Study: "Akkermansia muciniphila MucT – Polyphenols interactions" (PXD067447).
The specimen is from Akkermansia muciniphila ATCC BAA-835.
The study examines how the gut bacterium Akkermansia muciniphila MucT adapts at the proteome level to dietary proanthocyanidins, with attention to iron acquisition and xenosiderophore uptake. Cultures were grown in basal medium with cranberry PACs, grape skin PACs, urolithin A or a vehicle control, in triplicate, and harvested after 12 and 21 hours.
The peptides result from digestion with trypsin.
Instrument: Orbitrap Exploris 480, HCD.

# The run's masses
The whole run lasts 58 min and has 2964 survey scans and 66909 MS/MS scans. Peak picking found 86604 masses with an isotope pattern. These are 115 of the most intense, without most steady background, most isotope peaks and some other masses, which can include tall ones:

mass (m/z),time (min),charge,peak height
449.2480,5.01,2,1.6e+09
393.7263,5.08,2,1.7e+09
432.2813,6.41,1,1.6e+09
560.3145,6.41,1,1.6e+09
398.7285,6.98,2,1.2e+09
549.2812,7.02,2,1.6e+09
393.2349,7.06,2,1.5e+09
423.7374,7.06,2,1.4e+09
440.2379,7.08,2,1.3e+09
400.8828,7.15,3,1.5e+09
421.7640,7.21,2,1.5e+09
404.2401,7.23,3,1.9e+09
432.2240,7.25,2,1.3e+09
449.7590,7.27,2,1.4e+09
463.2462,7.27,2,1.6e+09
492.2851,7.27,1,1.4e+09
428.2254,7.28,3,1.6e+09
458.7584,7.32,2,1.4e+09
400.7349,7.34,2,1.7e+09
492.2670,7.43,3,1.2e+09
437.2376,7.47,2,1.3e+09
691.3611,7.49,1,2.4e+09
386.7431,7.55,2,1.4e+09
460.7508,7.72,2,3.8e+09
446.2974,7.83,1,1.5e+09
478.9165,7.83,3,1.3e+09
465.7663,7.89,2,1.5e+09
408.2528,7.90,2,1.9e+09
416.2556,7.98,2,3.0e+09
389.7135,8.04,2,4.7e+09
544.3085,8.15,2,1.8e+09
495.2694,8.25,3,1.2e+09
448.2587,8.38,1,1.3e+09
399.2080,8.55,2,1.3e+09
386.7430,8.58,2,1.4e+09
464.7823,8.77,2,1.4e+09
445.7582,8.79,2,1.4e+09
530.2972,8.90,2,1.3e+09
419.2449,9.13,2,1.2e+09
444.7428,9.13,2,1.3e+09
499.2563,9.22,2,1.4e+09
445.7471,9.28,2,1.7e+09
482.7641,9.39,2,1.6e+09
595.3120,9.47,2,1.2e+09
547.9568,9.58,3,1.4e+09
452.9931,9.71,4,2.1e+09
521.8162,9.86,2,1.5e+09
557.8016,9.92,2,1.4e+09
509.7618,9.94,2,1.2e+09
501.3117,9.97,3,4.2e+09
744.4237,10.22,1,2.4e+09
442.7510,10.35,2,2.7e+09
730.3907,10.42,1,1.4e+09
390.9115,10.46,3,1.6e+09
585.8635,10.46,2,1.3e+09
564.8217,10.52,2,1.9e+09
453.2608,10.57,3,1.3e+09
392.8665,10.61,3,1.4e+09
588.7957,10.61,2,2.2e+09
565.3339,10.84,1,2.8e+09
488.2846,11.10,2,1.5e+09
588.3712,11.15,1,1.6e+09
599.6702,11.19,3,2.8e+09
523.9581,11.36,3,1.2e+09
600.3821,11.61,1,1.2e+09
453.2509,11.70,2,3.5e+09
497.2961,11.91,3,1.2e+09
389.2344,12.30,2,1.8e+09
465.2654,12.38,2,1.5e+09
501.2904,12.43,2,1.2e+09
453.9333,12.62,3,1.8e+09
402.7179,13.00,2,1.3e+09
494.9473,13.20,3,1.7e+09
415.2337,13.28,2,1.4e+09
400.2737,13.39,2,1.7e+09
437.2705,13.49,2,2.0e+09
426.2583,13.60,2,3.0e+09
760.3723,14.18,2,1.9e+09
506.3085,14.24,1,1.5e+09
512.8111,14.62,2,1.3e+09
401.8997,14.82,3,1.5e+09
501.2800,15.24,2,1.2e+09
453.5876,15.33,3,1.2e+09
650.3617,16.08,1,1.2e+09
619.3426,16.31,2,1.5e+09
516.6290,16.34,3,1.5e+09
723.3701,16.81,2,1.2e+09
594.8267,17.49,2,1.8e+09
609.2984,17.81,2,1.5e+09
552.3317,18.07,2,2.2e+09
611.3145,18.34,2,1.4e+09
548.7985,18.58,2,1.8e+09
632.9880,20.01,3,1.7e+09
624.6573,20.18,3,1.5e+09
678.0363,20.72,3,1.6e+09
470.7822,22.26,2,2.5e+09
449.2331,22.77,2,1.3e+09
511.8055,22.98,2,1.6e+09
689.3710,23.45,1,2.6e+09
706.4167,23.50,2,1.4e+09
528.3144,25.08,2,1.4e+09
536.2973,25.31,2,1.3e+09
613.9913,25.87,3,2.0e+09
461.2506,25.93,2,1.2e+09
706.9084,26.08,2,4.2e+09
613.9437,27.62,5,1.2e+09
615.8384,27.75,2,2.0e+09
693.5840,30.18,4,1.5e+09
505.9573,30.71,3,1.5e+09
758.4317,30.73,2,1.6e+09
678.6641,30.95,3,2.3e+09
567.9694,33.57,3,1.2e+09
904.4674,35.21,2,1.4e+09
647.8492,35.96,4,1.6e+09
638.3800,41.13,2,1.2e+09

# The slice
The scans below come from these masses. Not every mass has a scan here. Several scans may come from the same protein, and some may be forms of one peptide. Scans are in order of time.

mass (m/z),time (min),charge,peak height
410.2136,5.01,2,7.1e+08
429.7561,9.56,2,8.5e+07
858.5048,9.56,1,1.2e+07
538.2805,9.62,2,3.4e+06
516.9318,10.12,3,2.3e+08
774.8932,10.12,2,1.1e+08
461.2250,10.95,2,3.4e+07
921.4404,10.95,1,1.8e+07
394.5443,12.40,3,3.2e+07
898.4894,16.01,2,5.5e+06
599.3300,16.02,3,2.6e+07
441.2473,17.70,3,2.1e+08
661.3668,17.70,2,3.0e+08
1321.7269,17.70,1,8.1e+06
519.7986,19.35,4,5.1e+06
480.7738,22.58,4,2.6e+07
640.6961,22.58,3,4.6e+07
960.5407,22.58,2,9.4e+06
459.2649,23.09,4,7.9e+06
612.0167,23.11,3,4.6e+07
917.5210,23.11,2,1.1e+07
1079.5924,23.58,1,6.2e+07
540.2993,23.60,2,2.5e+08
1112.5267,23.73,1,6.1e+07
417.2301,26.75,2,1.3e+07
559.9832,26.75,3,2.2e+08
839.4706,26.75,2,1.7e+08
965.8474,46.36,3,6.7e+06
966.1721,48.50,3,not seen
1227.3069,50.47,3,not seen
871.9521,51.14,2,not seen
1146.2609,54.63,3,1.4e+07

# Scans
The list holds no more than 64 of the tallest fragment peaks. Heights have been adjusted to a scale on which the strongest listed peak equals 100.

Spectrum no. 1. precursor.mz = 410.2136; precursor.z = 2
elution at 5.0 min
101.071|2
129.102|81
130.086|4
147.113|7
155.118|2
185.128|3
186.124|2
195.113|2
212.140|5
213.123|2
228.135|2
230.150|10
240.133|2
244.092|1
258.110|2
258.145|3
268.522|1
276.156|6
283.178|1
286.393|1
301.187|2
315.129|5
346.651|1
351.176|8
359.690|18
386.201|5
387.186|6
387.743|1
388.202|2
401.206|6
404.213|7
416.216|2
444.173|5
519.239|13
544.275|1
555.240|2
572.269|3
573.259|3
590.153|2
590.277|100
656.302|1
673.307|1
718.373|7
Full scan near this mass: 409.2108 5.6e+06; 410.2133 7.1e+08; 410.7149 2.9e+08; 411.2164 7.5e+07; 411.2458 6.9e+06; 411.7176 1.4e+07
Marked peaks: 147.113 y(1), 276.156 y(2), 404.213 y(3), 519.239 y(4), 590.277 y(5), 718.373 y(6), 359.690 y(6)^2, 230.150 b(2), 301.187 b(3), 416.216 b(4), 544.275 b(5), 673.307 b(6), 129.102 y(1)-18, 130.086 y(1)-17, 258.145 y(2)-18, 386.201 y(3)-18, 387.186 y(3)-17, 572.269 y(5)-18, 573.259 y(5)-17, 351.176 y(6)-17^2, 212.140 b(2)-18, 213.123 b(2)-17, 283.178 b(3)-18, 401.206 precursor-18^2, 244.092 internal DQ, 258.110 internal QE, 315.129 internal ADQ, 444.173 internal ADQE, 101.071 Imm-Q
Best hit: TKADQEK
Posterior probability: 0.99
From: Elongation factor G (fusA, B2UMU2)

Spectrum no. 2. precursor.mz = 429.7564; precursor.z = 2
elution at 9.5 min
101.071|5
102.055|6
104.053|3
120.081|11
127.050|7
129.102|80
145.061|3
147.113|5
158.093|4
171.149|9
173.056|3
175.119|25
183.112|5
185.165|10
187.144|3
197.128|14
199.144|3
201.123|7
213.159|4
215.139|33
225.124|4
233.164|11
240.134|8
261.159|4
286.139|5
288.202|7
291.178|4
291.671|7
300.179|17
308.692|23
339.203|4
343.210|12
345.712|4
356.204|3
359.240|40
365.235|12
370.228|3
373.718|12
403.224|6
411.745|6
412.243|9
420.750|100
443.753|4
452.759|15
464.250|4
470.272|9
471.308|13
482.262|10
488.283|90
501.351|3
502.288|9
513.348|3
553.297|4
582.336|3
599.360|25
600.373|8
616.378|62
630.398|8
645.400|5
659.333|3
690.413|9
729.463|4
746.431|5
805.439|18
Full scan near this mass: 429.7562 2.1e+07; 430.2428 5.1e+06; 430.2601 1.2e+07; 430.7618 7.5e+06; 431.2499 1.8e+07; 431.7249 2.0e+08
Marked peaks: 175.119 y(1), 288.202 y(2), 359.240 y(3), 488.283 y(4), 616.378 y(5), 308.692 y(5)^2, 729.463 y(6), 365.235 y(6)^2, 158.093 y(1)-17, 470.272 y(4)-18, 300.179 y(5)-17^2, 225.124 b(2)-18, 482.262 b(4)-18, 553.297 b(5)-18, 102.055 a(1), 215.139 a(2), 420.750 precursor-18^2
Best hit: ELKEAIR
Posterior probability: 0.99
From: Elongation factor G (fusA, B2UMU2)

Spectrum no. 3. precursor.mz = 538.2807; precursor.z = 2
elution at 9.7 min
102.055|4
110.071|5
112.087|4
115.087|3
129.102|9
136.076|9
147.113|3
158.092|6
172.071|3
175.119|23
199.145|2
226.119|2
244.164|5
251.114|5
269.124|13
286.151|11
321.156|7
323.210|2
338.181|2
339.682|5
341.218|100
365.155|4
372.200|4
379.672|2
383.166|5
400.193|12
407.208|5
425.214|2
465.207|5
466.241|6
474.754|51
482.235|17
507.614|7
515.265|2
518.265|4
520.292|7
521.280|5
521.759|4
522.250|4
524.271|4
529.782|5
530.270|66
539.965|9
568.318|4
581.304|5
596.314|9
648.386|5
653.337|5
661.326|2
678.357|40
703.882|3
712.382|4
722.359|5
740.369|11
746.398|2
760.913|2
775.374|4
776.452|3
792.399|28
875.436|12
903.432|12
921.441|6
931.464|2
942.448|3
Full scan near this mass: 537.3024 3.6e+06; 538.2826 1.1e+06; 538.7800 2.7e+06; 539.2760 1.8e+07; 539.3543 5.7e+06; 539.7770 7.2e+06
Marked peaks: none
Best hit: no confident match

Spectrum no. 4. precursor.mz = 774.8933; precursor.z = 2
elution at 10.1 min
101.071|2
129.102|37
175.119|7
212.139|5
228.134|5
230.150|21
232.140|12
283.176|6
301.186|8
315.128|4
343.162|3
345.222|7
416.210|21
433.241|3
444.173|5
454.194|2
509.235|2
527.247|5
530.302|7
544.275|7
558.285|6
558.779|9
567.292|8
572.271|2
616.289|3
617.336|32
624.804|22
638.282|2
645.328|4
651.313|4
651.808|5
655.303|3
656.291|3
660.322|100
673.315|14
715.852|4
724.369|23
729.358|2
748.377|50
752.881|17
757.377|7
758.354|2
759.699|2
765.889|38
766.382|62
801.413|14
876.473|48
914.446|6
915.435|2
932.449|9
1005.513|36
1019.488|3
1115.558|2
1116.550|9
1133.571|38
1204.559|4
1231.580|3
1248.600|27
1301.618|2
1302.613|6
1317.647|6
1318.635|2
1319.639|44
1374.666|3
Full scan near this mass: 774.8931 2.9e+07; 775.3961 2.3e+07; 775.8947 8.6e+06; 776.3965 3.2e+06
Compared with scan 1, this peptide measures about 729.36 Da heavier. Shared peaks include that scan's b(2), b(3), b(4), b(5) and b(6). Shifted by that mass: that scan's y(1) to 876.473 (y(8) here), y(2) to 1005.513 (y(9) here), y(3) to 1133.571 (y(10) here), y(4) to 1248.600 (y(11) here), y(5) to 1319.639 (y(12) here).
Marked peaks: 175.119 y(1), 232.140 y(2), 345.222 y(3), 530.302 y(5), 617.336 y(6), 748.377 y(7), 876.473 y(8), 1005.513 y(9), 1133.571 y(10), 567.292 y(10)^2, 1248.600 y(11), 624.804 y(11)^2, 1319.639 y(12), 660.322 y(12)^2, 724.369 y(13)^2, 230.150 b(2), 301.186 b(3), 416.210 b(4), 544.275 b(5), 673.315 b(6), 801.413 b(7), 932.449 b(8), 1019.488 b(9), 1204.559 b(11), 1317.647 b(12), 1374.666 b(13), 1115.558 y(10)-18, 1116.550 y(10)-17, 558.285 y(10)-18^2, 558.779 y(10)-17^2, 1231.580 y(11)-17, 616.289 y(11)-17^2, 1301.618 y(12)-18, 1302.613 y(12)-17, 651.313 y(12)-18^2, 651.808 y(12)-17^2, 715.852 y(13)-17^2, 212.139 b(2)-18, 283.176 b(3)-18, 527.247 b(5)-17, 655.303 b(6)-18, 656.291 b(6)-17, 914.446 b(8)-18, 765.889 precursor-18^2, 766.382 precursor-17^2, 315.128 internal ADQ, 444.173 internal ADQE, 101.071 Imm-Q
Best hit: TKADQEKMSNALGR
Posterior probability: 0.99
From: Elongation factor G (fusA, B2UMU2)

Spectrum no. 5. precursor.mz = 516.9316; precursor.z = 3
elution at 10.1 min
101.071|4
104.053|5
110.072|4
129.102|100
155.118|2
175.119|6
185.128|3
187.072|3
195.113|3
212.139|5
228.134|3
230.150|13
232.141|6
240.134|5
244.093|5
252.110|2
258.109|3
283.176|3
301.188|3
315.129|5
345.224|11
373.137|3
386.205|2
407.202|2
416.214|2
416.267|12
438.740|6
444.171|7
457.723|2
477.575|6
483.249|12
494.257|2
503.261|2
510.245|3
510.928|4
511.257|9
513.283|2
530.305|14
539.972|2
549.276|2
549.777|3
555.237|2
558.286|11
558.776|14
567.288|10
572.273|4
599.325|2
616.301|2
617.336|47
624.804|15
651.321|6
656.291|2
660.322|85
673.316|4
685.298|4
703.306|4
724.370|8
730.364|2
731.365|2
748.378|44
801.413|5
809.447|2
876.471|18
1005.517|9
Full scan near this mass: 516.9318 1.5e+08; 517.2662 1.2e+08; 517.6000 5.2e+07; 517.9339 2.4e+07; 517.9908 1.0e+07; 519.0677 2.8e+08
The same neutral mass as scan 4, at another charge and at about the same time. Recurring here: scan 4's y(6), y(7), y(8), y(9), y(10)^2, y(11)^2, y(12)^2 and y(13)^2.
Marked peaks: 175.119 y(1), 232.141 y(2), 345.224 y(3), 530.305 y(5), 617.336 y(6), 748.378 y(7), 876.471 y(8), 438.740 y(8)^2, 1005.517 y(9), 503.261 y(9)^2, 567.288 y(10)^2, 624.804 y(11)^2, 660.322 y(12)^2, 724.370 y(13)^2, 483.249 y(13)^3, 230.150 b(2), 301.188 b(3), 416.214 b(4), 673.316 b(6), 801.413 b(7), 510.245 b(9)^2, 513.283 y(5)-17, 599.325 y(6)-18, 730.364 y(7)-18, 494.257 y(9)-18^2, 558.286 y(10)-18^2, 558.776 y(10)-17^2, 651.321 y(12)-18^2, 212.139 b(2)-18, 283.176 b(3)-18, 656.291 b(6)-17, 457.723 b(8)-18^2, 510.928 precursor-18^3, 511.257 precursor-17^3, 185.128 internal AL, 187.072 internal AD, 244.093 internal DQ, 258.109 internal QE, 315.129 internal ADQ, 373.137 internal DQE, 386.205 internal QEK, 444.171 internal ADQE, 101.071 Imm-Q, 104.053 Imm-M
Best hit: TKADQEKMSNALGR
Posterior probability: 0.99
From: Elongation factor G (fusA, B2UMU2)

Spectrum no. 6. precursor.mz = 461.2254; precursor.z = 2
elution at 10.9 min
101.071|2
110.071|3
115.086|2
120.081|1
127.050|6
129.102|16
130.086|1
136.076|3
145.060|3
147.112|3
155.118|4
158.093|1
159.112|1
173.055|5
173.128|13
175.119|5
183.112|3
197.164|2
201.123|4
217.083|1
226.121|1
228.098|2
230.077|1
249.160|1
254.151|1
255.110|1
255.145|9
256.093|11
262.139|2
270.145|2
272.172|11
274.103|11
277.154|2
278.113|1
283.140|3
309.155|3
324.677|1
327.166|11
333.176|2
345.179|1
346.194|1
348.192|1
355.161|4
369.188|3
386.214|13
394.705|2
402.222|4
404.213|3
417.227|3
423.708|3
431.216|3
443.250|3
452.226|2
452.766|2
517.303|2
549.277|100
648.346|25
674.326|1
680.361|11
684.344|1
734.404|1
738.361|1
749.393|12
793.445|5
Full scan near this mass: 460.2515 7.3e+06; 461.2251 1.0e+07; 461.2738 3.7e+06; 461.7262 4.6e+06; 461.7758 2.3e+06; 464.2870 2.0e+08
Marked peaks: 175.119 y(1), 272.172 y(2), 386.214 y(3), 549.277 y(4), 648.346 y(5), 324.677 y(5)^2, 749.393 y(6), 173.055 b(2), 274.103 b(3), 158.093 y(1)-17, 255.145 y(2)-17, 369.188 y(3)-17, 423.708 y(7)-18^2, 256.093 b(3)-18, 355.161 b(4)-18, 145.060 a(2), 173.128 internal TV-28, 183.112 internal TV-18, 201.123 internal TV, 217.083 internal DT, 278.113 internal YN, 136.076 Imm-Y
Best hit: GDTVYNPR
Posterior probability: 0.99
From: Elongation factor G (fusA, B2UMU2)

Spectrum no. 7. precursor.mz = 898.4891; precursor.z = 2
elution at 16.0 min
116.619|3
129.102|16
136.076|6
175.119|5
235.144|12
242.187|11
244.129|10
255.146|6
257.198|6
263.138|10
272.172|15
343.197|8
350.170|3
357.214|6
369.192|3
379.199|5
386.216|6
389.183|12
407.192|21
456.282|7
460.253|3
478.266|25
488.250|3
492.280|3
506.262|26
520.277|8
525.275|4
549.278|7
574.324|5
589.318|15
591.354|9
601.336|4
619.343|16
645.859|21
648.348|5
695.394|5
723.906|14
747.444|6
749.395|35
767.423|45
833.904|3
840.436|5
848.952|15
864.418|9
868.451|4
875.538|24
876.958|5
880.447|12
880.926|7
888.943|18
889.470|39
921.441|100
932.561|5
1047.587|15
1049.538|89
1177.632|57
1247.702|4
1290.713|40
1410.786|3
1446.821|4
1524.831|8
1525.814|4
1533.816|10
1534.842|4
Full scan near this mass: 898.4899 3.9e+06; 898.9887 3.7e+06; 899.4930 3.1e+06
Relative to scan 6, the neutral mass is about 874.53 Da heavier. The peaks in common include that scan's y(1), y(2), y(3), y(4), y(5) and y(6). Shifted by that mass: that scan's b(2) to 1047.587 (b(10) here).
Marked peaks: 175.119 y(1), 272.172 y(2), 386.216 y(3), 549.278 y(4), 648.348 y(5), 749.395 y(6), 864.418 y(7), 921.441 y(8), 1049.538 y(9), 525.275 y(9)^2, 1177.632 y(10), 589.318 y(10)^2, 1290.713 y(11), 645.859 y(11)^2, 695.394 y(12)^2, 1446.821 y(13), 723.906 y(13)^2, 1533.816 y(14), 767.423 y(14)^2, 848.952 y(15)^2, 263.138 b(2), 350.170 b(3), 407.192 b(4), 506.262 b(5), 619.343 b(6), 747.444 b(7), 875.538 b(8), 932.561 b(9), 1047.587 b(10), 1247.702 b(12), 1410.786 b(13), 1524.831 b(14), 255.146 y(2)-17, 369.192 y(3)-17, 840.436 y(15)-17^2, 389.183 b(4)-18, 488.250 b(5)-18, 601.336 b(6)-18, 235.144 a(2), 379.199 a(4), 478.266 a(5), 591.354 a(6), 889.470 precursor-18^2, 242.187 internal LK, 244.129 internal SGV, 257.198 internal KK, 357.214 internal SGVL, 136.076 Imm-Y
Best hit: VYSGVLKKGDTVYNPR
Posterior probability: 0.99
From: Elongation factor G (fusA, B2UMU2)

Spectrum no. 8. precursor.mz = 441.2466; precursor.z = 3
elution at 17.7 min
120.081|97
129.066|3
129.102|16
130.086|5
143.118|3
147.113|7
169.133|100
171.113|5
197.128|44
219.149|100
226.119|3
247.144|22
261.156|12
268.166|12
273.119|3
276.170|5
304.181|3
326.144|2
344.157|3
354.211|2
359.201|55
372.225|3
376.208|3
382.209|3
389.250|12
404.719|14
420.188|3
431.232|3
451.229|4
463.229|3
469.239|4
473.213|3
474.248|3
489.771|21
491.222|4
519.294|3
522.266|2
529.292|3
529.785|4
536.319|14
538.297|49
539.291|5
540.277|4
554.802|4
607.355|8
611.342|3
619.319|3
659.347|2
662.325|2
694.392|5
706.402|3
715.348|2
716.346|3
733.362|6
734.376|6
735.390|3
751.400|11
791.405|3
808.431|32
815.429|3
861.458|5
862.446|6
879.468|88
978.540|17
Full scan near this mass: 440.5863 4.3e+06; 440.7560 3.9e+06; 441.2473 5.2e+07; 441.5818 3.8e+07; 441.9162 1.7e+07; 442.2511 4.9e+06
Marked peaks: 147.113 y(1), 261.156 y(2), 389.250 y(3), 536.319 y(4), 607.355 y(5), 304.181 y(5)^2, 694.392 y(6), 376.208 y(7)^2, 808.431 y(8), 404.719 y(8)^2, 879.468 y(9), 978.540 y(10), 489.771 y(10)^2, 538.297 y(11)^2, 359.201 y(11)^3, 247.144 b(2), 129.102 y(1)-18, 130.086 y(1)-17, 372.225 y(3)-17, 519.294 y(4)-17, 734.376 y(7)-17, 791.405 y(8)-17, 861.458 y(9)-18, 862.446 y(9)-17, 431.232 y(9)-18^2, 529.292 y(11)-18^2, 529.785 y(11)-17^2, 219.149 a(2), 129.066 internal AG, 143.118 internal VA-28, 169.133 internal VP-28, 171.113 internal VA, 197.128 internal VP, 268.166 internal PVA, 273.119 internal AGGS, 276.170 internal FK, 382.209 internal PVAGG, 469.239 internal PVAGGS, 120.081 Imm-F
Best hit: FVPVAGGSAFKNK
Posterior probability: 0.99
From: Elongation factor G (fusA, B2UMU2)

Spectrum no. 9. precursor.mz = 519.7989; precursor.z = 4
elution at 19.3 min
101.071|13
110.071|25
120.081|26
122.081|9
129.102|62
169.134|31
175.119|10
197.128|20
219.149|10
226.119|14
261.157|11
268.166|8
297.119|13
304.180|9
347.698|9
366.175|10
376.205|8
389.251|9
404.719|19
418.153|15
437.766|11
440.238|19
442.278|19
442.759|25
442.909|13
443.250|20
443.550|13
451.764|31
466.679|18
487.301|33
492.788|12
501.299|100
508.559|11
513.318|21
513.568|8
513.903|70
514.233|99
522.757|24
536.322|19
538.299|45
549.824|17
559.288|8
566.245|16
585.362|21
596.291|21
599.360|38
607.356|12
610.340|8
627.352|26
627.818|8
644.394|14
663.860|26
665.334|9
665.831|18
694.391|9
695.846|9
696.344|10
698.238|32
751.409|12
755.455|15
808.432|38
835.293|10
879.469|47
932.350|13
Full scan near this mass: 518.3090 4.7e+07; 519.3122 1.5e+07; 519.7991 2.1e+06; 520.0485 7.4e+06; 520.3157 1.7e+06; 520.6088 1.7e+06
Relative to scan 8, the neutral mass is about 754.45 Da heavier. Shared peaks include that scan's y(5), y(5)^2, y(6), y(7)^2, y(8), y(8)^2, y(9) and y(11)^2.
Marked peaks: 261.157 y(2), 389.251 y(3), 536.322 y(4), 607.356 y(5), 304.180 y(5)^2, 694.391 y(6), 347.698 y(6)^2, 751.409 y(7), 376.205 y(7)^2, 808.432 y(8), 404.719 y(8)^2, 879.469 y(9), 440.238 y(9)^2, 538.299 y(11)^2, 442.278 b(4), 513.318 b(5), 627.352 b(6), 755.455 b(7), 451.764 b(8)^2, 501.299 b(9)^2, 549.824 b(10)^2, 599.360 b(11)^2, 129.102 y(1)-18, 442.759 b(8)-18^2, 443.250 b(8)-17^2, 492.788 b(9)-17^2, 169.134 internal VP-28, 197.128 internal VP, 268.166 internal PVA, 120.081 Imm-F
Best hit: RATIANKFVPVAGGSAFKNK
Posterior probability: 0.99
From: Elongation factor G (fusA, B2UMU2)

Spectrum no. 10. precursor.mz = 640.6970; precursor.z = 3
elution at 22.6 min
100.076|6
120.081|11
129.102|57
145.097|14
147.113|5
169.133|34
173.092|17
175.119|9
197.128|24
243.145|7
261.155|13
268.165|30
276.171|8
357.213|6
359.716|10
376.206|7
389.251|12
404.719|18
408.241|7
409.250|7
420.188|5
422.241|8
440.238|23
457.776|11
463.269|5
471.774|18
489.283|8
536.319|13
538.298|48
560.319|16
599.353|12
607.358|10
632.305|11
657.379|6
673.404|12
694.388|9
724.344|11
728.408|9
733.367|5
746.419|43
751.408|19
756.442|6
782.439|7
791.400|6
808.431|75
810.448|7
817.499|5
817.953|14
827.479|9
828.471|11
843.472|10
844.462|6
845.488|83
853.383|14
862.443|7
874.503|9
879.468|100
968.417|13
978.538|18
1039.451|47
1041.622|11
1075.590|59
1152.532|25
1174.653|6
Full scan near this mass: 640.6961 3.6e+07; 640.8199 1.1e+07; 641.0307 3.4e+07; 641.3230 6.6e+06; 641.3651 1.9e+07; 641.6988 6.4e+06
Compared with scan 9, the neutral mass is about 156.10 Da lighter. Shared peaks include that scan's y(6), y(7), y(7)^2, y(8), y(8)^2, y(9), y(9)^2 and y(11)^2. Shifted by that mass, divided by the ion's charge: scan 9's b(5) to 357.213 (b(4) here), b(7) to 599.353 (b(6) here), b(10)^2 to 471.774 (b(9)^2 here).
Marked peaks: 147.113 y(1), 261.155 y(2), 389.251 y(3), 536.319 y(4), 607.358 y(5), 694.388 y(6), 751.408 y(7), 376.206 y(7)^2, 808.431 y(8), 404.719 y(8)^2, 879.468 y(9), 440.238 y(9)^2, 978.538 y(10), 1075.590 y(11), 538.298 y(11)^2, 1174.653 y(12), 782.439 y(15)^2, 817.953 y(16)^2, 874.503 y(17)^2, 173.092 b(2), 357.213 b(4), 599.353 b(6), 746.419 b(7), 845.488 b(8), 471.774 b(9)^2, 129.102 y(1)-18, 243.145 y(2)-18, 791.400 y(8)-17, 862.443 y(9)-17, 268.165 b(3)-18, 728.408 b(7)-18, 827.479 b(8)-18, 145.097 a(2), 169.133 internal VP-28, 197.128 internal VP, 276.171 internal KF, 489.283 internal NKFV, 120.081 Imm-F
Best hit: ATIANKFVPVAGGSAFKNK
Posterior probability: 0.99
From: Elongation factor G (fusA, B2UMU2)
Further peaks fit a co-eluting peptide: KLADEGMVFDR (2+), giving 175.119 y(1), 724.344 y(6), 853.383 y(7), 968.417 y(8), 1039.451 y(9), 1152.532 y(10)

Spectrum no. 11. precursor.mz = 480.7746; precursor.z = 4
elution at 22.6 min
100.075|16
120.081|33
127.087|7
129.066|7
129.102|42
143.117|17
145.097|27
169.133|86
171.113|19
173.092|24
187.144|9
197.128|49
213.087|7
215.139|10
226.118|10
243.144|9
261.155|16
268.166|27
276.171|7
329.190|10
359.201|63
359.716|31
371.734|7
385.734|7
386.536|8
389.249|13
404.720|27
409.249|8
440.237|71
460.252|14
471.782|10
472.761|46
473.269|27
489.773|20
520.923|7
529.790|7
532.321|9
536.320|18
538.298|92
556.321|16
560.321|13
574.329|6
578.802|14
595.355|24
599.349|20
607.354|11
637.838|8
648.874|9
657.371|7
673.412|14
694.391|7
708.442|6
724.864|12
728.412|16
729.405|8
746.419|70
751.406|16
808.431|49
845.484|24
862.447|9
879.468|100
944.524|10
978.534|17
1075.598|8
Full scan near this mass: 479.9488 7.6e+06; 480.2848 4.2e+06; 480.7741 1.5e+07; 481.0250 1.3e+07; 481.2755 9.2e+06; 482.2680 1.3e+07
Same neutral mass as scan 10, at another charge and at about the same time. Recurring here: scan 10's y(7), y(8), y(8)^2, y(9), y(9)^2, y(10), y(11) and y(11)^2.
Marked peaks: 261.155 y(2), 389.249 y(3), 536.320 y(4), 607.354 y(5), 694.391 y(6), 751.406 y(7), 808.431 y(8), 404.720 y(8)^2, 879.468 y(9), 440.237 y(9)^2, 978.534 y(10), 489.773 y(10)^2, 1075.598 y(11), 538.298 y(11)^2, 359.201 y(11)^3, 173.092 b(2), 599.349 b(6), 746.419 b(7), 845.484 b(8), 657.371 b(14)^2, 129.102 y(1)-18, 243.144 y(2)-18, 862.447 y(9)-17, 529.790 y(11)-17^2, 268.166 b(3)-18, 728.412 b(7)-18, 145.097 a(2), 129.066 internal AG, 143.117 internal VA-28, 169.133 internal VP-28, 171.113 internal VA, 187.144 internal TI-28, 197.128 internal VP, 215.139 internal TI, 276.171 internal KF, 120.081 Imm-F
Best hit: ATIANKFVPVAGGSAFKNK
Posterior probability: 0.99
From: Elongation factor G (fusA, B2UMU2)

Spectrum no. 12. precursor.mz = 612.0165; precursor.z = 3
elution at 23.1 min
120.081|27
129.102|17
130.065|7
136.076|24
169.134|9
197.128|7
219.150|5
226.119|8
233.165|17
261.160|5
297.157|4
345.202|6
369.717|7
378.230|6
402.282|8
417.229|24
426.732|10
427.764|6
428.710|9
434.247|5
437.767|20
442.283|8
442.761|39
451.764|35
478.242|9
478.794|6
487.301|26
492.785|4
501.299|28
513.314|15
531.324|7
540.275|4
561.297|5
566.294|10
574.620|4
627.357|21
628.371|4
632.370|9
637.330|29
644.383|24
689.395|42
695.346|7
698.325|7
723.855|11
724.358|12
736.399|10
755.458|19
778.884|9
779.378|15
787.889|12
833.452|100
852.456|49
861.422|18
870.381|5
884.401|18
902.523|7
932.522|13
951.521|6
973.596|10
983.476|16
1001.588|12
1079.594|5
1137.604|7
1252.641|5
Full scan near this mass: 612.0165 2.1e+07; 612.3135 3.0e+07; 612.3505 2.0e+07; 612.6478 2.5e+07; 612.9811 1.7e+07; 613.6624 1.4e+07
Compared with scan 9, this peptide measures about 242.14 Da lighter. The peaks in common include that scan's b(5), b(6), b(7), b(8)^2 and b(9)^2. Moved by the same mass, divided by the ion's charge: scan 9's y(8) to 566.294 (y(6) here), y(9) to 637.330 (y(7) here), y(11)^2 to 417.229 (y(9)^2 here).
Marked peaks: 566.294 y(6), 637.330 y(7), 736.399 y(8), 833.452 y(9), 417.229 y(9)^2, 932.522 y(10), 1079.594 y(11), 513.314 b(5), 627.357 b(6), 755.458 b(7), 378.230 b(7)^2, 902.523 b(8), 451.764 b(8)^2, 1001.588 b(9), 501.299 b(9)^2, 129.102 y(1)-18, 369.717 b(7)-17^2, 442.761 b(8)-18^2, 492.785 b(9)-17^2, 973.596 a(9), 169.134 internal VP-28, 197.128 internal VP, 120.081 Imm-F
Best hit: RATIANKFVPVAGGSAFK
Posterior probability: 0.99
From: Elongation factor G (fusA, B2UMU2)
Further peaks fit a co-eluting peptide: IFQGHDWVYGTEVRK (3+), giving 261.160 b(2), 402.282 y(3), 531.324 y(4), 632.370 y(5), 689.395 y(6), 698.325 b(6), 852.456 y(7), 884.401 b(7), 951.521 y(8), 983.476 b(8), 1137.604 y(9), 1252.641 y(10)

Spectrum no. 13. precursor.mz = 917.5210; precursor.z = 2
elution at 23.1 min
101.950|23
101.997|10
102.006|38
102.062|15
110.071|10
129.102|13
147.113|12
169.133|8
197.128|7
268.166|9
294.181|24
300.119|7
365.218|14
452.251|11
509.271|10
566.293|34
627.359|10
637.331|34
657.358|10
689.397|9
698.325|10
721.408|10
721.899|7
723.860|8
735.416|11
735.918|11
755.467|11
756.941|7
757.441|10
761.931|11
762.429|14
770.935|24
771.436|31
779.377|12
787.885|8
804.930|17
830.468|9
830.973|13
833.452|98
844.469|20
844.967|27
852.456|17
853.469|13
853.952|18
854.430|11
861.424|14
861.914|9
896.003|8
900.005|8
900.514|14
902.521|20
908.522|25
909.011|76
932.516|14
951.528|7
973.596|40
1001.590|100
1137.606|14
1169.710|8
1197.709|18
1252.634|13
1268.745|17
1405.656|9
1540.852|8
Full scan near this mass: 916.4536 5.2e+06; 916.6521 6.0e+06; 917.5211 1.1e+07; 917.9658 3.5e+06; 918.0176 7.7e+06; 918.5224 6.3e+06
Same neutral mass as scan 12, in a different charge state and at about the same time. Recurring here: scan 12's b(6), b(8), b(9), y(6), y(7), y(9) and y(10).
Marked peaks: 147.113 y(1), 294.181 y(2), 365.218 y(3), 452.251 y(4), 509.271 y(5), 566.293 y(6), 637.331 y(7), 833.452 y(9), 932.516 y(10), 627.359 b(6), 902.521 b(8), 1001.590 b(9), 1197.709 b(11), 1268.745 b(12), 735.416 b(15)^2, 1540.852 b(16), 770.935 b(16)^2, 844.469 b(17)^2, 129.102 y(1)-18, 830.468 y(17)-18^2, 761.931 b(16)-18^2, 973.596 a(9), 1169.710 a(11), 908.522 precursor-18^2, 909.011 precursor-17^2, 169.133 internal VP-28, 197.128 internal VP, 268.166 internal PVA, 735.918 b(15)^2 M+1, 762.429 b(16)-18^2 M+1, 771.436 b(16)^2 M+1, 830.973 y(17)-18^2 M+1, 844.967 b(17)^2 M+1
Best hit: RATIANKFVPVAGGSAFK
Posterior probability: 0.99
From: Elongation factor G (fusA, B2UMU2)

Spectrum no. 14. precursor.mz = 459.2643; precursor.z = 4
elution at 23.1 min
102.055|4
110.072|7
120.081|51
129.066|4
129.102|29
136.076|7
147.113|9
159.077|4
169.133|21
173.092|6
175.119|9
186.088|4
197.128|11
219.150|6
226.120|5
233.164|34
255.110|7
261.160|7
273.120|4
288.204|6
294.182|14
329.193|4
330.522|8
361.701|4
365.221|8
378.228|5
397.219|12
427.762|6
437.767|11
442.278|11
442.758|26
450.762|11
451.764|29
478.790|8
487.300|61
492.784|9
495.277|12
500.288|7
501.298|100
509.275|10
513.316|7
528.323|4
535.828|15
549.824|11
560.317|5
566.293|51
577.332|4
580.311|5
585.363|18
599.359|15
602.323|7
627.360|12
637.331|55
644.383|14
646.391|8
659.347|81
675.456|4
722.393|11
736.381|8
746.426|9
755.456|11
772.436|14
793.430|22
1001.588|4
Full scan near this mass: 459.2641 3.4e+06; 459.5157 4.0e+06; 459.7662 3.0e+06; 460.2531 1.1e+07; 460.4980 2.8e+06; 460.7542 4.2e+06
Same neutral mass as scan 12, at another charge and at about the same time. The peaks in common include that scan's b(6), b(7), b(7)^2, b(8)^2, b(9), b(9)^2, y(6) and y(7).
Marked peaks: 147.113 y(1), 294.182 y(2), 365.221 y(3), 509.275 y(5), 566.293 y(6), 637.331 y(7), 329.193 b(3), 442.278 b(4), 513.316 b(5), 627.360 b(6), 755.456 b(7), 378.228 b(7)^2, 451.764 b(8)^2, 1001.588 b(9), 501.298 b(9)^2, 549.824 b(10)^2, 599.359 b(11)^2, 129.102 y(1)-18, 442.758 b(8)-18^2, 492.784 b(9)-17^2, 129.066 internal AG, 159.077 internal SA, 169.133 internal VP-28, 173.092 internal AT, 186.088 internal AN, 197.128 internal VP, 273.120 internal AGGS, 120.081 Imm-F
Best hit: RATIANKFVPVAGGSAFK
Posterior probability: 0.99
From: Elongation factor G (fusA, B2UMU2)

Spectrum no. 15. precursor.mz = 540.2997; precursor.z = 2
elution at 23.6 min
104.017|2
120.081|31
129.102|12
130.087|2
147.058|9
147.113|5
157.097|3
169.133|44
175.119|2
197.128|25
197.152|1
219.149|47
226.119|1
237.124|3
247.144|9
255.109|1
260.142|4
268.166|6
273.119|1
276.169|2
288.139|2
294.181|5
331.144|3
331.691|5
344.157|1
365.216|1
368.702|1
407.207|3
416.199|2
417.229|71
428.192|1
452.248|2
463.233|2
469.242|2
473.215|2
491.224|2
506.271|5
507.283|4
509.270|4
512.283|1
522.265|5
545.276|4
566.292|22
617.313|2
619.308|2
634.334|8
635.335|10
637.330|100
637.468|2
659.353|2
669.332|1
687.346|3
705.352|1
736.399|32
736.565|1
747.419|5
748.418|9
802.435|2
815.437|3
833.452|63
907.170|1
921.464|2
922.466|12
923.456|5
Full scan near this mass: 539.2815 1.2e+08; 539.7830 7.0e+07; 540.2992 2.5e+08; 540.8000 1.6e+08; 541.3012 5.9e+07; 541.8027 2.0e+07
Against scan 8, the neutral mass is about 242.13 Da lighter. The peaks in common include scan 8's b(2) and y(1). Moved by the same mass: that scan's y(4) to 294.181 (y(2) here), y(5) to 365.216 (y(3) here), y(6) to 452.248 (y(4) here), y(8) to 566.292 (y(6) here), y(9) to 637.330 (y(7) here).
Marked peaks: 147.113 y(1), 294.181 y(2), 365.216 y(3), 452.248 y(4), 509.270 y(5), 566.292 y(6), 637.330 y(7), 736.399 y(8), 368.702 y(8)^2, 833.452 y(9), 417.229 y(9)^2, 247.144 b(2), 129.102 y(1)-18, 130.087 y(1)-17, 276.169 y(2)-18, 815.437 y(9)-18, 219.149 a(2), 169.133 internal VP-28, 197.128 internal VP, 268.166 internal PVA, 273.119 internal AGGS, 469.242 internal PVAGGS, 120.081 Imm-F
Best hit: FVPVAGGSAFK
Posterior probability: 0.99
From: Elongation factor G (fusA, B2UMU2)

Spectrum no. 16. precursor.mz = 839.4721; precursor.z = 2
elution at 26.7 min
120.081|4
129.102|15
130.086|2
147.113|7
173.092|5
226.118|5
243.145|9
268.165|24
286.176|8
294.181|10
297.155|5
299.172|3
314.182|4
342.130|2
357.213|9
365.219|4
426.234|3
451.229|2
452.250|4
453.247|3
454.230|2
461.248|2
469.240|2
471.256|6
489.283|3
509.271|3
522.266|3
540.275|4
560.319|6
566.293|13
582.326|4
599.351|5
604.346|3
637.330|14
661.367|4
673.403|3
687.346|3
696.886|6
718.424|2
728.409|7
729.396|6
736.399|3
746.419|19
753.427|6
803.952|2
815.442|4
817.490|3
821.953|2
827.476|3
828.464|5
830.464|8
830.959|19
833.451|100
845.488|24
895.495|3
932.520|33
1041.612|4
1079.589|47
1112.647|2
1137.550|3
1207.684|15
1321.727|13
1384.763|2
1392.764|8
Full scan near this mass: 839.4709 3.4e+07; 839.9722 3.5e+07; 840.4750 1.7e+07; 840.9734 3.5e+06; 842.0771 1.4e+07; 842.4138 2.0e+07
Against scan 13, this peptide measures about 156.10 Da lighter. Shared peaks include that scan's y(2), y(3), y(4), y(5), y(6), y(7), y(9) and y(10). Shifted by that mass: scan 13's b(6) to 471.256 (b(5) here), b(8) to 746.419 (b(7) here), b(9) to 845.488 (b(8) here), b(11) to 1041.612 (b(10) here), b(12) to 1112.647 (b(11) here).
Marked peaks: 147.113 y(1), 294.181 y(2), 365.219 y(3), 452.250 y(4), 509.271 y(5), 566.293 y(6), 637.330 y(7), 736.399 y(8), 833.451 y(9), 932.520 y(10), 1079.589 y(11), 1207.684 y(12), 604.346 y(12)^2, 1321.727 y(13), 661.367 y(13)^2, 1392.764 y(14), 696.886 y(14)^2, 753.427 y(15)^2, 803.952 y(16)^2, 173.092 b(2), 286.176 b(3), 357.213 b(4), 471.256 b(5), 599.351 b(6), 746.419 b(7), 845.488 b(8), 1041.612 b(10), 1112.647 b(11), 1384.763 b(15), 129.102 y(1)-18, 130.086 y(1)-17, 815.442 y(9)-18, 268.165 b(3)-18, 453.247 b(5)-18, 454.230 b(5)-17, 582.326 b(6)-17, 728.409 b(7)-18, 729.396 b(7)-17, 827.476 b(8)-18, 828.464 b(8)-17, 718.424 a(7), 817.490 a(8), 830.464 precursor-18^2, 830.959 precursor-17^2, 243.145 internal NK, 299.172 internal IAN, 314.182 internal ANK, 461.248 internal ANKF, 469.240 internal PVAGGS, 489.283 internal NKFV, 120.081 Imm-F
Best hit: ATIANKFVPVAGGSAFK
Posterior probability: 0.99
From: Elongation factor G (fusA, B2UMU2)

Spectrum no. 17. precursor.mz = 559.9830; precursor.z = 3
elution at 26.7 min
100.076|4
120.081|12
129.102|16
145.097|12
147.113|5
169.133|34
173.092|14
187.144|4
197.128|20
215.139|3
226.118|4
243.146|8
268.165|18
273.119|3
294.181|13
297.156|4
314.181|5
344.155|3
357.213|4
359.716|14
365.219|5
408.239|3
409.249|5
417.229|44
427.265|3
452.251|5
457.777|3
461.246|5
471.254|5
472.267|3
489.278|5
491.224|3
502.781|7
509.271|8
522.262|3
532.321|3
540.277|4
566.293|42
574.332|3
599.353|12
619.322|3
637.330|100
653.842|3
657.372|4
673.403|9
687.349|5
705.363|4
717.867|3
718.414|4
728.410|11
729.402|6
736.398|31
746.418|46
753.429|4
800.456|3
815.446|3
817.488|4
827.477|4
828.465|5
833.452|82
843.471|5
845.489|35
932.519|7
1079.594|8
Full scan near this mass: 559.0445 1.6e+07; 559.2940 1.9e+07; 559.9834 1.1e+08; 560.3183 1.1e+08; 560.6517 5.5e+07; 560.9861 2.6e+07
Same neutral mass as scan 16, in a different charge state and at about the same time. The peaks in common include scan 16's y(5), y(6), y(7), y(8), y(9), y(10), y(11) and y(15)^2.
Marked peaks: 147.113 y(1), 294.181 y(2), 365.219 y(3), 452.251 y(4), 509.271 y(5), 566.293 y(6), 637.330 y(7), 736.398 y(8), 833.452 y(9), 417.229 y(9)^2, 932.519 y(10), 1079.594 y(11), 753.429 y(15)^2, 173.092 b(2), 357.213 b(4), 471.254 b(5), 599.353 b(6), 746.418 b(7), 845.489 b(8), 129.102 y(1)-18, 619.322 y(7)-18, 815.446 y(9)-18, 268.165 b(3)-18, 728.410 b(7)-18, 827.477 b(8)-18, 828.465 b(8)-17, 145.097 a(2), 817.488 a(8), 169.133 internal VP-28, 187.144 internal TI-28, 197.128 internal VP, 215.139 internal TI, 243.146 internal NK, 273.119 internal AGGS, 314.181 internal ANK, 427.265 internal IANK, 489.278 internal NKFV, 120.081 Imm-F
Best hit: ATIANKFVPVAGGSAFK
Posterior probability: 0.99
From: Elongation factor G (fusA, B2UMU2)

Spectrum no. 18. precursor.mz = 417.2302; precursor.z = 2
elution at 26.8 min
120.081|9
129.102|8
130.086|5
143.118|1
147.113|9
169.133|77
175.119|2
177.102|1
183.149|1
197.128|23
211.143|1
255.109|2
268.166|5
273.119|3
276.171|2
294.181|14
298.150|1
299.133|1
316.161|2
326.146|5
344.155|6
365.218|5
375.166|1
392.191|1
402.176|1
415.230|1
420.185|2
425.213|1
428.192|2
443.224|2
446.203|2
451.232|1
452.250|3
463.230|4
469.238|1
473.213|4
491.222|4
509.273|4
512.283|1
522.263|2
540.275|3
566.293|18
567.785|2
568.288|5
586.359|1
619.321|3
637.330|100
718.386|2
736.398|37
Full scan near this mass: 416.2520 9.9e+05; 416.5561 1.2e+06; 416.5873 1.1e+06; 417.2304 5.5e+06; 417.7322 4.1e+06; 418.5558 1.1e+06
Against scan 15, this peptide measures about 246.14 Da lighter. Shared peaks include scan 15's y(1), y(2), y(3), y(4), y(5), y(6), y(7) and y(8).
Marked peaks: 147.113 y(1), 294.181 y(2), 365.218 y(3), 452.250 y(4), 509.273 y(5), 566.293 y(6), 637.330 y(7), 736.398 y(8), 197.128 b(2), 268.166 b(3), 469.238 b(6), 540.275 b(7), 129.102 y(1)-18, 130.086 y(1)-17, 276.171 y(2)-18, 619.321 y(7)-18, 718.386 y(8)-18, 451.232 b(6)-18, 522.263 b(7)-18, 169.133 a(2), 512.283 a(7), 273.119 internal AGGS, 120.081 Imm-F
Best hit: PVAGGSAFK
Posterior probability: 0.99
From: Elongation factor G (fusA, B2UMU2)

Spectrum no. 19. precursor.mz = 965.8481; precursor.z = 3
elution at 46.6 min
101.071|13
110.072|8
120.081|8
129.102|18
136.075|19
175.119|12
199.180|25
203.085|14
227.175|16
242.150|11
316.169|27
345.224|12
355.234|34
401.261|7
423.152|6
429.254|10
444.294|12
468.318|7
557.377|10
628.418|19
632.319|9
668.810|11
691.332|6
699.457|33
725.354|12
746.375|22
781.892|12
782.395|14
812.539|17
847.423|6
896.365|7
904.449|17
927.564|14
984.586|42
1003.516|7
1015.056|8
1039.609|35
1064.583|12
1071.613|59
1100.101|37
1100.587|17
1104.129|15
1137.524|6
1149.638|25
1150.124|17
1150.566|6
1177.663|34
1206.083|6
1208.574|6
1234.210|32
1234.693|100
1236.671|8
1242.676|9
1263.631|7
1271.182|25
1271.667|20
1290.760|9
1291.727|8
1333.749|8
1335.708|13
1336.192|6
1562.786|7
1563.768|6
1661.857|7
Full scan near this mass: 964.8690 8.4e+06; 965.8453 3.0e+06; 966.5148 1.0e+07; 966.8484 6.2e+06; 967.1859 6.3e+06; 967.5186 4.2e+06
Marked peaks: 175.119 y(1), 345.224 y(3), 444.294 y(4), 557.377 y(5), 628.418 y(6), 699.457 y(7), 812.539 y(8), 927.564 y(9), 984.586 y(10), 1071.613 y(11), 1234.693 y(12), 1333.749 y(13), 1150.566 y(22)^2, 227.175 b(2), 355.234 b(3), 468.318 b(4), 1263.631 b(11), 632.319 b(11)^2, 746.375 b(13)^2, 1562.786 b(14), 781.892 b(14)^2, 1661.857 b(15), 1206.083 y(23)-17^2, 904.449 b(16)-17^2, 199.180 a(2), 242.150 internal IQ, 423.152 internal YSGD, 101.071 Imm-Q, 110.072 Imm-H, 136.075 Imm-Y, 782.395 b(14)^2 M+1
Best hit: IIQIQADQHTDIDAVYSGDIAAIVGLR
Posterior probability: 0.99
From: Elongation factor G (fusA, B2UMU2)

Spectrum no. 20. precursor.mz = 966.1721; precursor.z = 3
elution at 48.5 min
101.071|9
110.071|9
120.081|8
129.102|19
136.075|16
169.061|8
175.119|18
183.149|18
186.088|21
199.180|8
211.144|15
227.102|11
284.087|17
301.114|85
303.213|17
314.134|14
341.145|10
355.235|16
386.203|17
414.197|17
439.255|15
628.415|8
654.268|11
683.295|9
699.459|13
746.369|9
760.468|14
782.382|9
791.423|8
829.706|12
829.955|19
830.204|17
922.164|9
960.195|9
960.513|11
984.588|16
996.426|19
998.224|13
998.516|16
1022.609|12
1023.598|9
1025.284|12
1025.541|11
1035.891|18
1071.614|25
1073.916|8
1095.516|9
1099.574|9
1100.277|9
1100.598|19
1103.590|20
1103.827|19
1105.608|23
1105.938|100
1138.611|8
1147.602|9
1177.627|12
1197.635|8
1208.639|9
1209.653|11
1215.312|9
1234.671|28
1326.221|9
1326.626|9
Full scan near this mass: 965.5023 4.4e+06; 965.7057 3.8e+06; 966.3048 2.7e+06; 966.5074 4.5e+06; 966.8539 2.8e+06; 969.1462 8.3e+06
Marked peaks: 175.119 y(1), 628.415 y(6), 699.459 y(7), 984.588 y(10), 1071.614 y(11), 1234.671 y(12), 355.235 b(3), 782.382 b(14)^2, 199.180 a(2), 960.513 precursor-17^3, 101.071 Imm-Q, 110.071 Imm-H, 136.075 Imm-Y
Best hit: IIQIQ[Deamidated]ADQHTDIDAVYSGDIAAIVGLR
Posterior probability: 0.35
Other possibilities: IIQIQADQ[Deamidated]HTDIDAVYSGDIAAIVGLR 0.35; IIQIQADQHTDIDAVYSGDIAAIVGLR with an M+1 precursor 0.10
From: Elongation factor G (fusA, B2UMU2), if the peptide is right

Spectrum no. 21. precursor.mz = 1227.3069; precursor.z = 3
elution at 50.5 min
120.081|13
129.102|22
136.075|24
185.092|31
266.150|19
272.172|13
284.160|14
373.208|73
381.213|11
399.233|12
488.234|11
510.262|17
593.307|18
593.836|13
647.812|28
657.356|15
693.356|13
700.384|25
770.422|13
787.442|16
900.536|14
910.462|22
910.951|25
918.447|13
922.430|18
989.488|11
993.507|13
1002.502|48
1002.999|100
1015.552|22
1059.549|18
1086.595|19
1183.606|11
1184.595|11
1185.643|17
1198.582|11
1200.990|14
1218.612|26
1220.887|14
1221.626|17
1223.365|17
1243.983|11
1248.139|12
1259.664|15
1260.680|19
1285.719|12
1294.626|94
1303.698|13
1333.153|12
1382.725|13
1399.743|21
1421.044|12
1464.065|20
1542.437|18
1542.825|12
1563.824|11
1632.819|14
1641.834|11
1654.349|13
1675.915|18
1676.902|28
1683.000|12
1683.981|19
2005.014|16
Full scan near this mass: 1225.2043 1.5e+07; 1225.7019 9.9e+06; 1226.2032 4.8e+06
Marked peaks: 373.208 y(3), 488.234 y(4), 918.447 y(8), 989.488 y(9), 1294.626 y(12), 647.812 y(12)^2, 910.462 y(17)^2, 1002.502 y(19)^2, 399.233 b(4), 787.442 b(7), 900.536 b(8), 1015.552 b(9), 1086.595 b(10), 1185.643 b(11), 1399.743 b(13), 700.384 b(13)^2, 1675.915 b(15), 129.102 y(1)-18, 993.507 y(19)-18^2, 510.262 b(5)-17, 770.422 b(7)-17, 1382.725 b(13)-17, 272.172 a(3), 185.092 internal PS, 266.150 internal SPV-18, 284.160 internal SPV, 381.213 internal PSPV, 120.081 Imm-F, 136.075 Imm-Y, 1002.999 y(19)^2 M+1
Best hit: NKGVQFLLDAVVDYLPSPVETVPAHAESTLDPEK with an M+1 precursor
Posterior probability: 0.90
From: Elongation factor G (fusA, B2UMU2)

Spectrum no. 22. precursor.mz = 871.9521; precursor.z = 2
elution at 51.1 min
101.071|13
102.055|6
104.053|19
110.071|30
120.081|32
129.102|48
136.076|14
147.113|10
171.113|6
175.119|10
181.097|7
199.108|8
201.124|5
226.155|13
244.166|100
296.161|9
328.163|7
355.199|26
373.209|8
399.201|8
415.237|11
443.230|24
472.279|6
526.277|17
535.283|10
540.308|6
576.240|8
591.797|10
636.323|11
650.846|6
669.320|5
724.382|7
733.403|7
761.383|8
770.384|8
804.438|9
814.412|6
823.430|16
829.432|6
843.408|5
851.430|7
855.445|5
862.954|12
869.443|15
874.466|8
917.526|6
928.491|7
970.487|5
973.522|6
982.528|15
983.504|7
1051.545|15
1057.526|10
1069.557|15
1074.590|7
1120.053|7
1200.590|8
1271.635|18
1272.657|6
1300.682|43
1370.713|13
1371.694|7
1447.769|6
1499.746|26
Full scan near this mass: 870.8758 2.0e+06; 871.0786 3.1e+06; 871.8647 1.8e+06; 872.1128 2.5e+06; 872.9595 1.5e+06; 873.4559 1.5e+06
Marked peaks: 147.113 y(1), 244.166 y(2), 373.209 y(3), 472.279 y(4), 761.383 y(7), 874.466 y(8), 1074.590 y(10), 1300.682 y(12), 650.846 y(12)^2, 1447.769 y(13), 724.382 y(13)^2, 823.430 y(15)^2, 296.161 b(3), 443.230 b(4), 669.320 b(6), 770.384 b(7), 869.443 b(8), 982.528 b(9), 1069.557 b(10), 1200.590 b(11), 1271.635 b(12), 1370.713 b(13), 1499.746 b(14), 129.102 y(1)-18, 226.155 y(2)-18, 355.199 y(3)-18, 851.430 b(8)-18, 1051.545 b(10)-18, 415.237 a(4), 862.954 precursor-18^2, 171.113 internal AV, 181.097 internal PT-18, 199.108 internal PT, 201.124 internal TV, 540.308 internal PETVI, 102.055 Imm-E, 104.053 Imm-M, 120.081 Imm-F
Best hit: PPTFPETVISMAVEPK
Posterior probability: 0.98
From: Elongation factor G (fusA, B2UMU2)

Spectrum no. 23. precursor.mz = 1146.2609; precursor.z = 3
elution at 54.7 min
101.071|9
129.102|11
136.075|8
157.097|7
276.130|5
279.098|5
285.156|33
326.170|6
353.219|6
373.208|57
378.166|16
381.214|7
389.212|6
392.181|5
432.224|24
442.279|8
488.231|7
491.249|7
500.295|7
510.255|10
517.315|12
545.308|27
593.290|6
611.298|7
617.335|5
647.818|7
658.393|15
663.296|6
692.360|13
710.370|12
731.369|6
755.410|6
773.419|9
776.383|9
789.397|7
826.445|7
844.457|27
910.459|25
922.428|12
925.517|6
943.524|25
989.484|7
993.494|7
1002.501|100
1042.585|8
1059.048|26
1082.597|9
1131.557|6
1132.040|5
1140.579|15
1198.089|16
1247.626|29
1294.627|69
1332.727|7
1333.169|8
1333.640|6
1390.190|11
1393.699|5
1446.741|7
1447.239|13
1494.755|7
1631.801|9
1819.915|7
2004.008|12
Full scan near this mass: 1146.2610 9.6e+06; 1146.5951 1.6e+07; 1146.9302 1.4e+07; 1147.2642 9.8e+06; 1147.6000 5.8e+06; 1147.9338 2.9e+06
Marked peaks: 373.208 y(3), 488.231 y(4), 789.397 y(7), 989.484 y(9), 1294.627 y(12), 647.818 y(12)^2, 1393.699 y(13), 1494.755 y(14), 1819.915 y(17), 910.459 y(17)^2, 2004.008 y(19), 1002.501 y(19)^2, 1059.048 y(20)^2, 1140.579 y(21)^2, 1198.089 y(22)^2, 1247.626 y(23)^2, 1390.190 y(26)^2, 1446.741 y(27)^2, 157.097 b(2), 285.156 b(3), 432.224 b(4), 545.308 b(5), 658.393 b(6), 773.419 b(7), 844.457 b(8), 943.524 b(9), 1042.585 b(10), 993.494 y(19)-18^2, 1131.557 y(21)-18^2, 755.410 b(7)-18, 826.445 b(8)-18, 925.517 b(9)-18, 129.102 a(2), 517.315 a(5), 279.098 internal DY, 326.170 internal PVE, 378.166 internal VDY, 381.214 internal PSPV, 392.181 internal DYL, 491.249 internal VDYL, 510.255 internal PSPVE, 101.071 Imm-Q, 136.075 Imm-Y, 1447.239 y(27)^2 M+1
Best hit: GVQFLLDAVVDYLPSPVETVPAHAESTLDPEK
Posterior probability: 0.99
From: Elongation factor G (fusA, B2UMU2)

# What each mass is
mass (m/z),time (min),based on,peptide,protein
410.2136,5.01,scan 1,TKADQEK,fusA
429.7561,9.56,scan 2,ELKEAIR,fusA
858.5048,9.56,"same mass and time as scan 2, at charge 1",ELKEAIR,fusA
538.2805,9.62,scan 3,not assigned,-
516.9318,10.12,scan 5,TKADQEKMSNALGR,fusA
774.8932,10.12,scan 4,TKADQEKMSNALGR,fusA
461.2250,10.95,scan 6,GDTVYNPR,fusA
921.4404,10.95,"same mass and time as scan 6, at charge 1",GDTVYNPR,fusA
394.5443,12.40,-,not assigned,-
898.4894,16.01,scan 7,VYSGVLKKGDTVYNPR,fusA
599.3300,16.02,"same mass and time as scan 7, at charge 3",VYSGVLKKGDTVYNPR,fusA
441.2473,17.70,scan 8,FVPVAGGSAFKNK,fusA
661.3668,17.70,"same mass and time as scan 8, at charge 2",FVPVAGGSAFKNK,fusA
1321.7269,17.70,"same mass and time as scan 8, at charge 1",FVPVAGGSAFKNK,fusA
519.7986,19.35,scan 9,RATIANKFVPVAGGSAFKNK,fusA
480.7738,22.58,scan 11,ATIANKFVPVAGGSAFKNK,fusA
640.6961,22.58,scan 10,ATIANKFVPVAGGSAFKNK,fusA
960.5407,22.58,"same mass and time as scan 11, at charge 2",ATIANKFVPVAGGSAFKNK,fusA
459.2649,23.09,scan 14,RATIANKFVPVAGGSAFK,fusA
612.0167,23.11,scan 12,RATIANKFVPVAGGSAFK,fusA
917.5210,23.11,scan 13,RATIANKFVPVAGGSAFK,fusA
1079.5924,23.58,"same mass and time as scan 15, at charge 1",FVPVAGGSAFK,fusA
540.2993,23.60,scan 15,FVPVAGGSAFK,fusA
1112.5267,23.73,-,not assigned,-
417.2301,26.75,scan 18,PVAGGSAFK,fusA
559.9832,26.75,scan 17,ATIANKFVPVAGGSAFK,fusA
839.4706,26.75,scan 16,ATIANKFVPVAGGSAFK,fusA
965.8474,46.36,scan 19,IIQIQADQHTDIDAVYSGDIAAIVGLR,fusA
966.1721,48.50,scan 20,IIQIQ[Deamidated]ADQHTDIDAVYSGDIAAIVGLR (only a guess),"fusA, if the peptide is right"
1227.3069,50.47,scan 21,NKGVQFLLDAVVDYLPSPVETVPAHAESTLDPEK with an M+1 precursor,fusA
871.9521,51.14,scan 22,PPTFPETVISMAVEPK,fusA
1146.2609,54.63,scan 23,GVQFLLDAVVDYLPSPVETVPAHAESTLDPEK,fusA

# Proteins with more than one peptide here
- Scans 1, 2, 4, 5, 6, 7, 8, 9, 10, 11, 12, 13, 14, 15, 16, 17, 18, 19, 21, 22 and 23: 16 peptides of Elongation factor G (fusA, B2UMU2). These scans cover residues 262-320, 353-368, 378-404 and 423-452 of its 715 residues. Scan 20 may belong here too.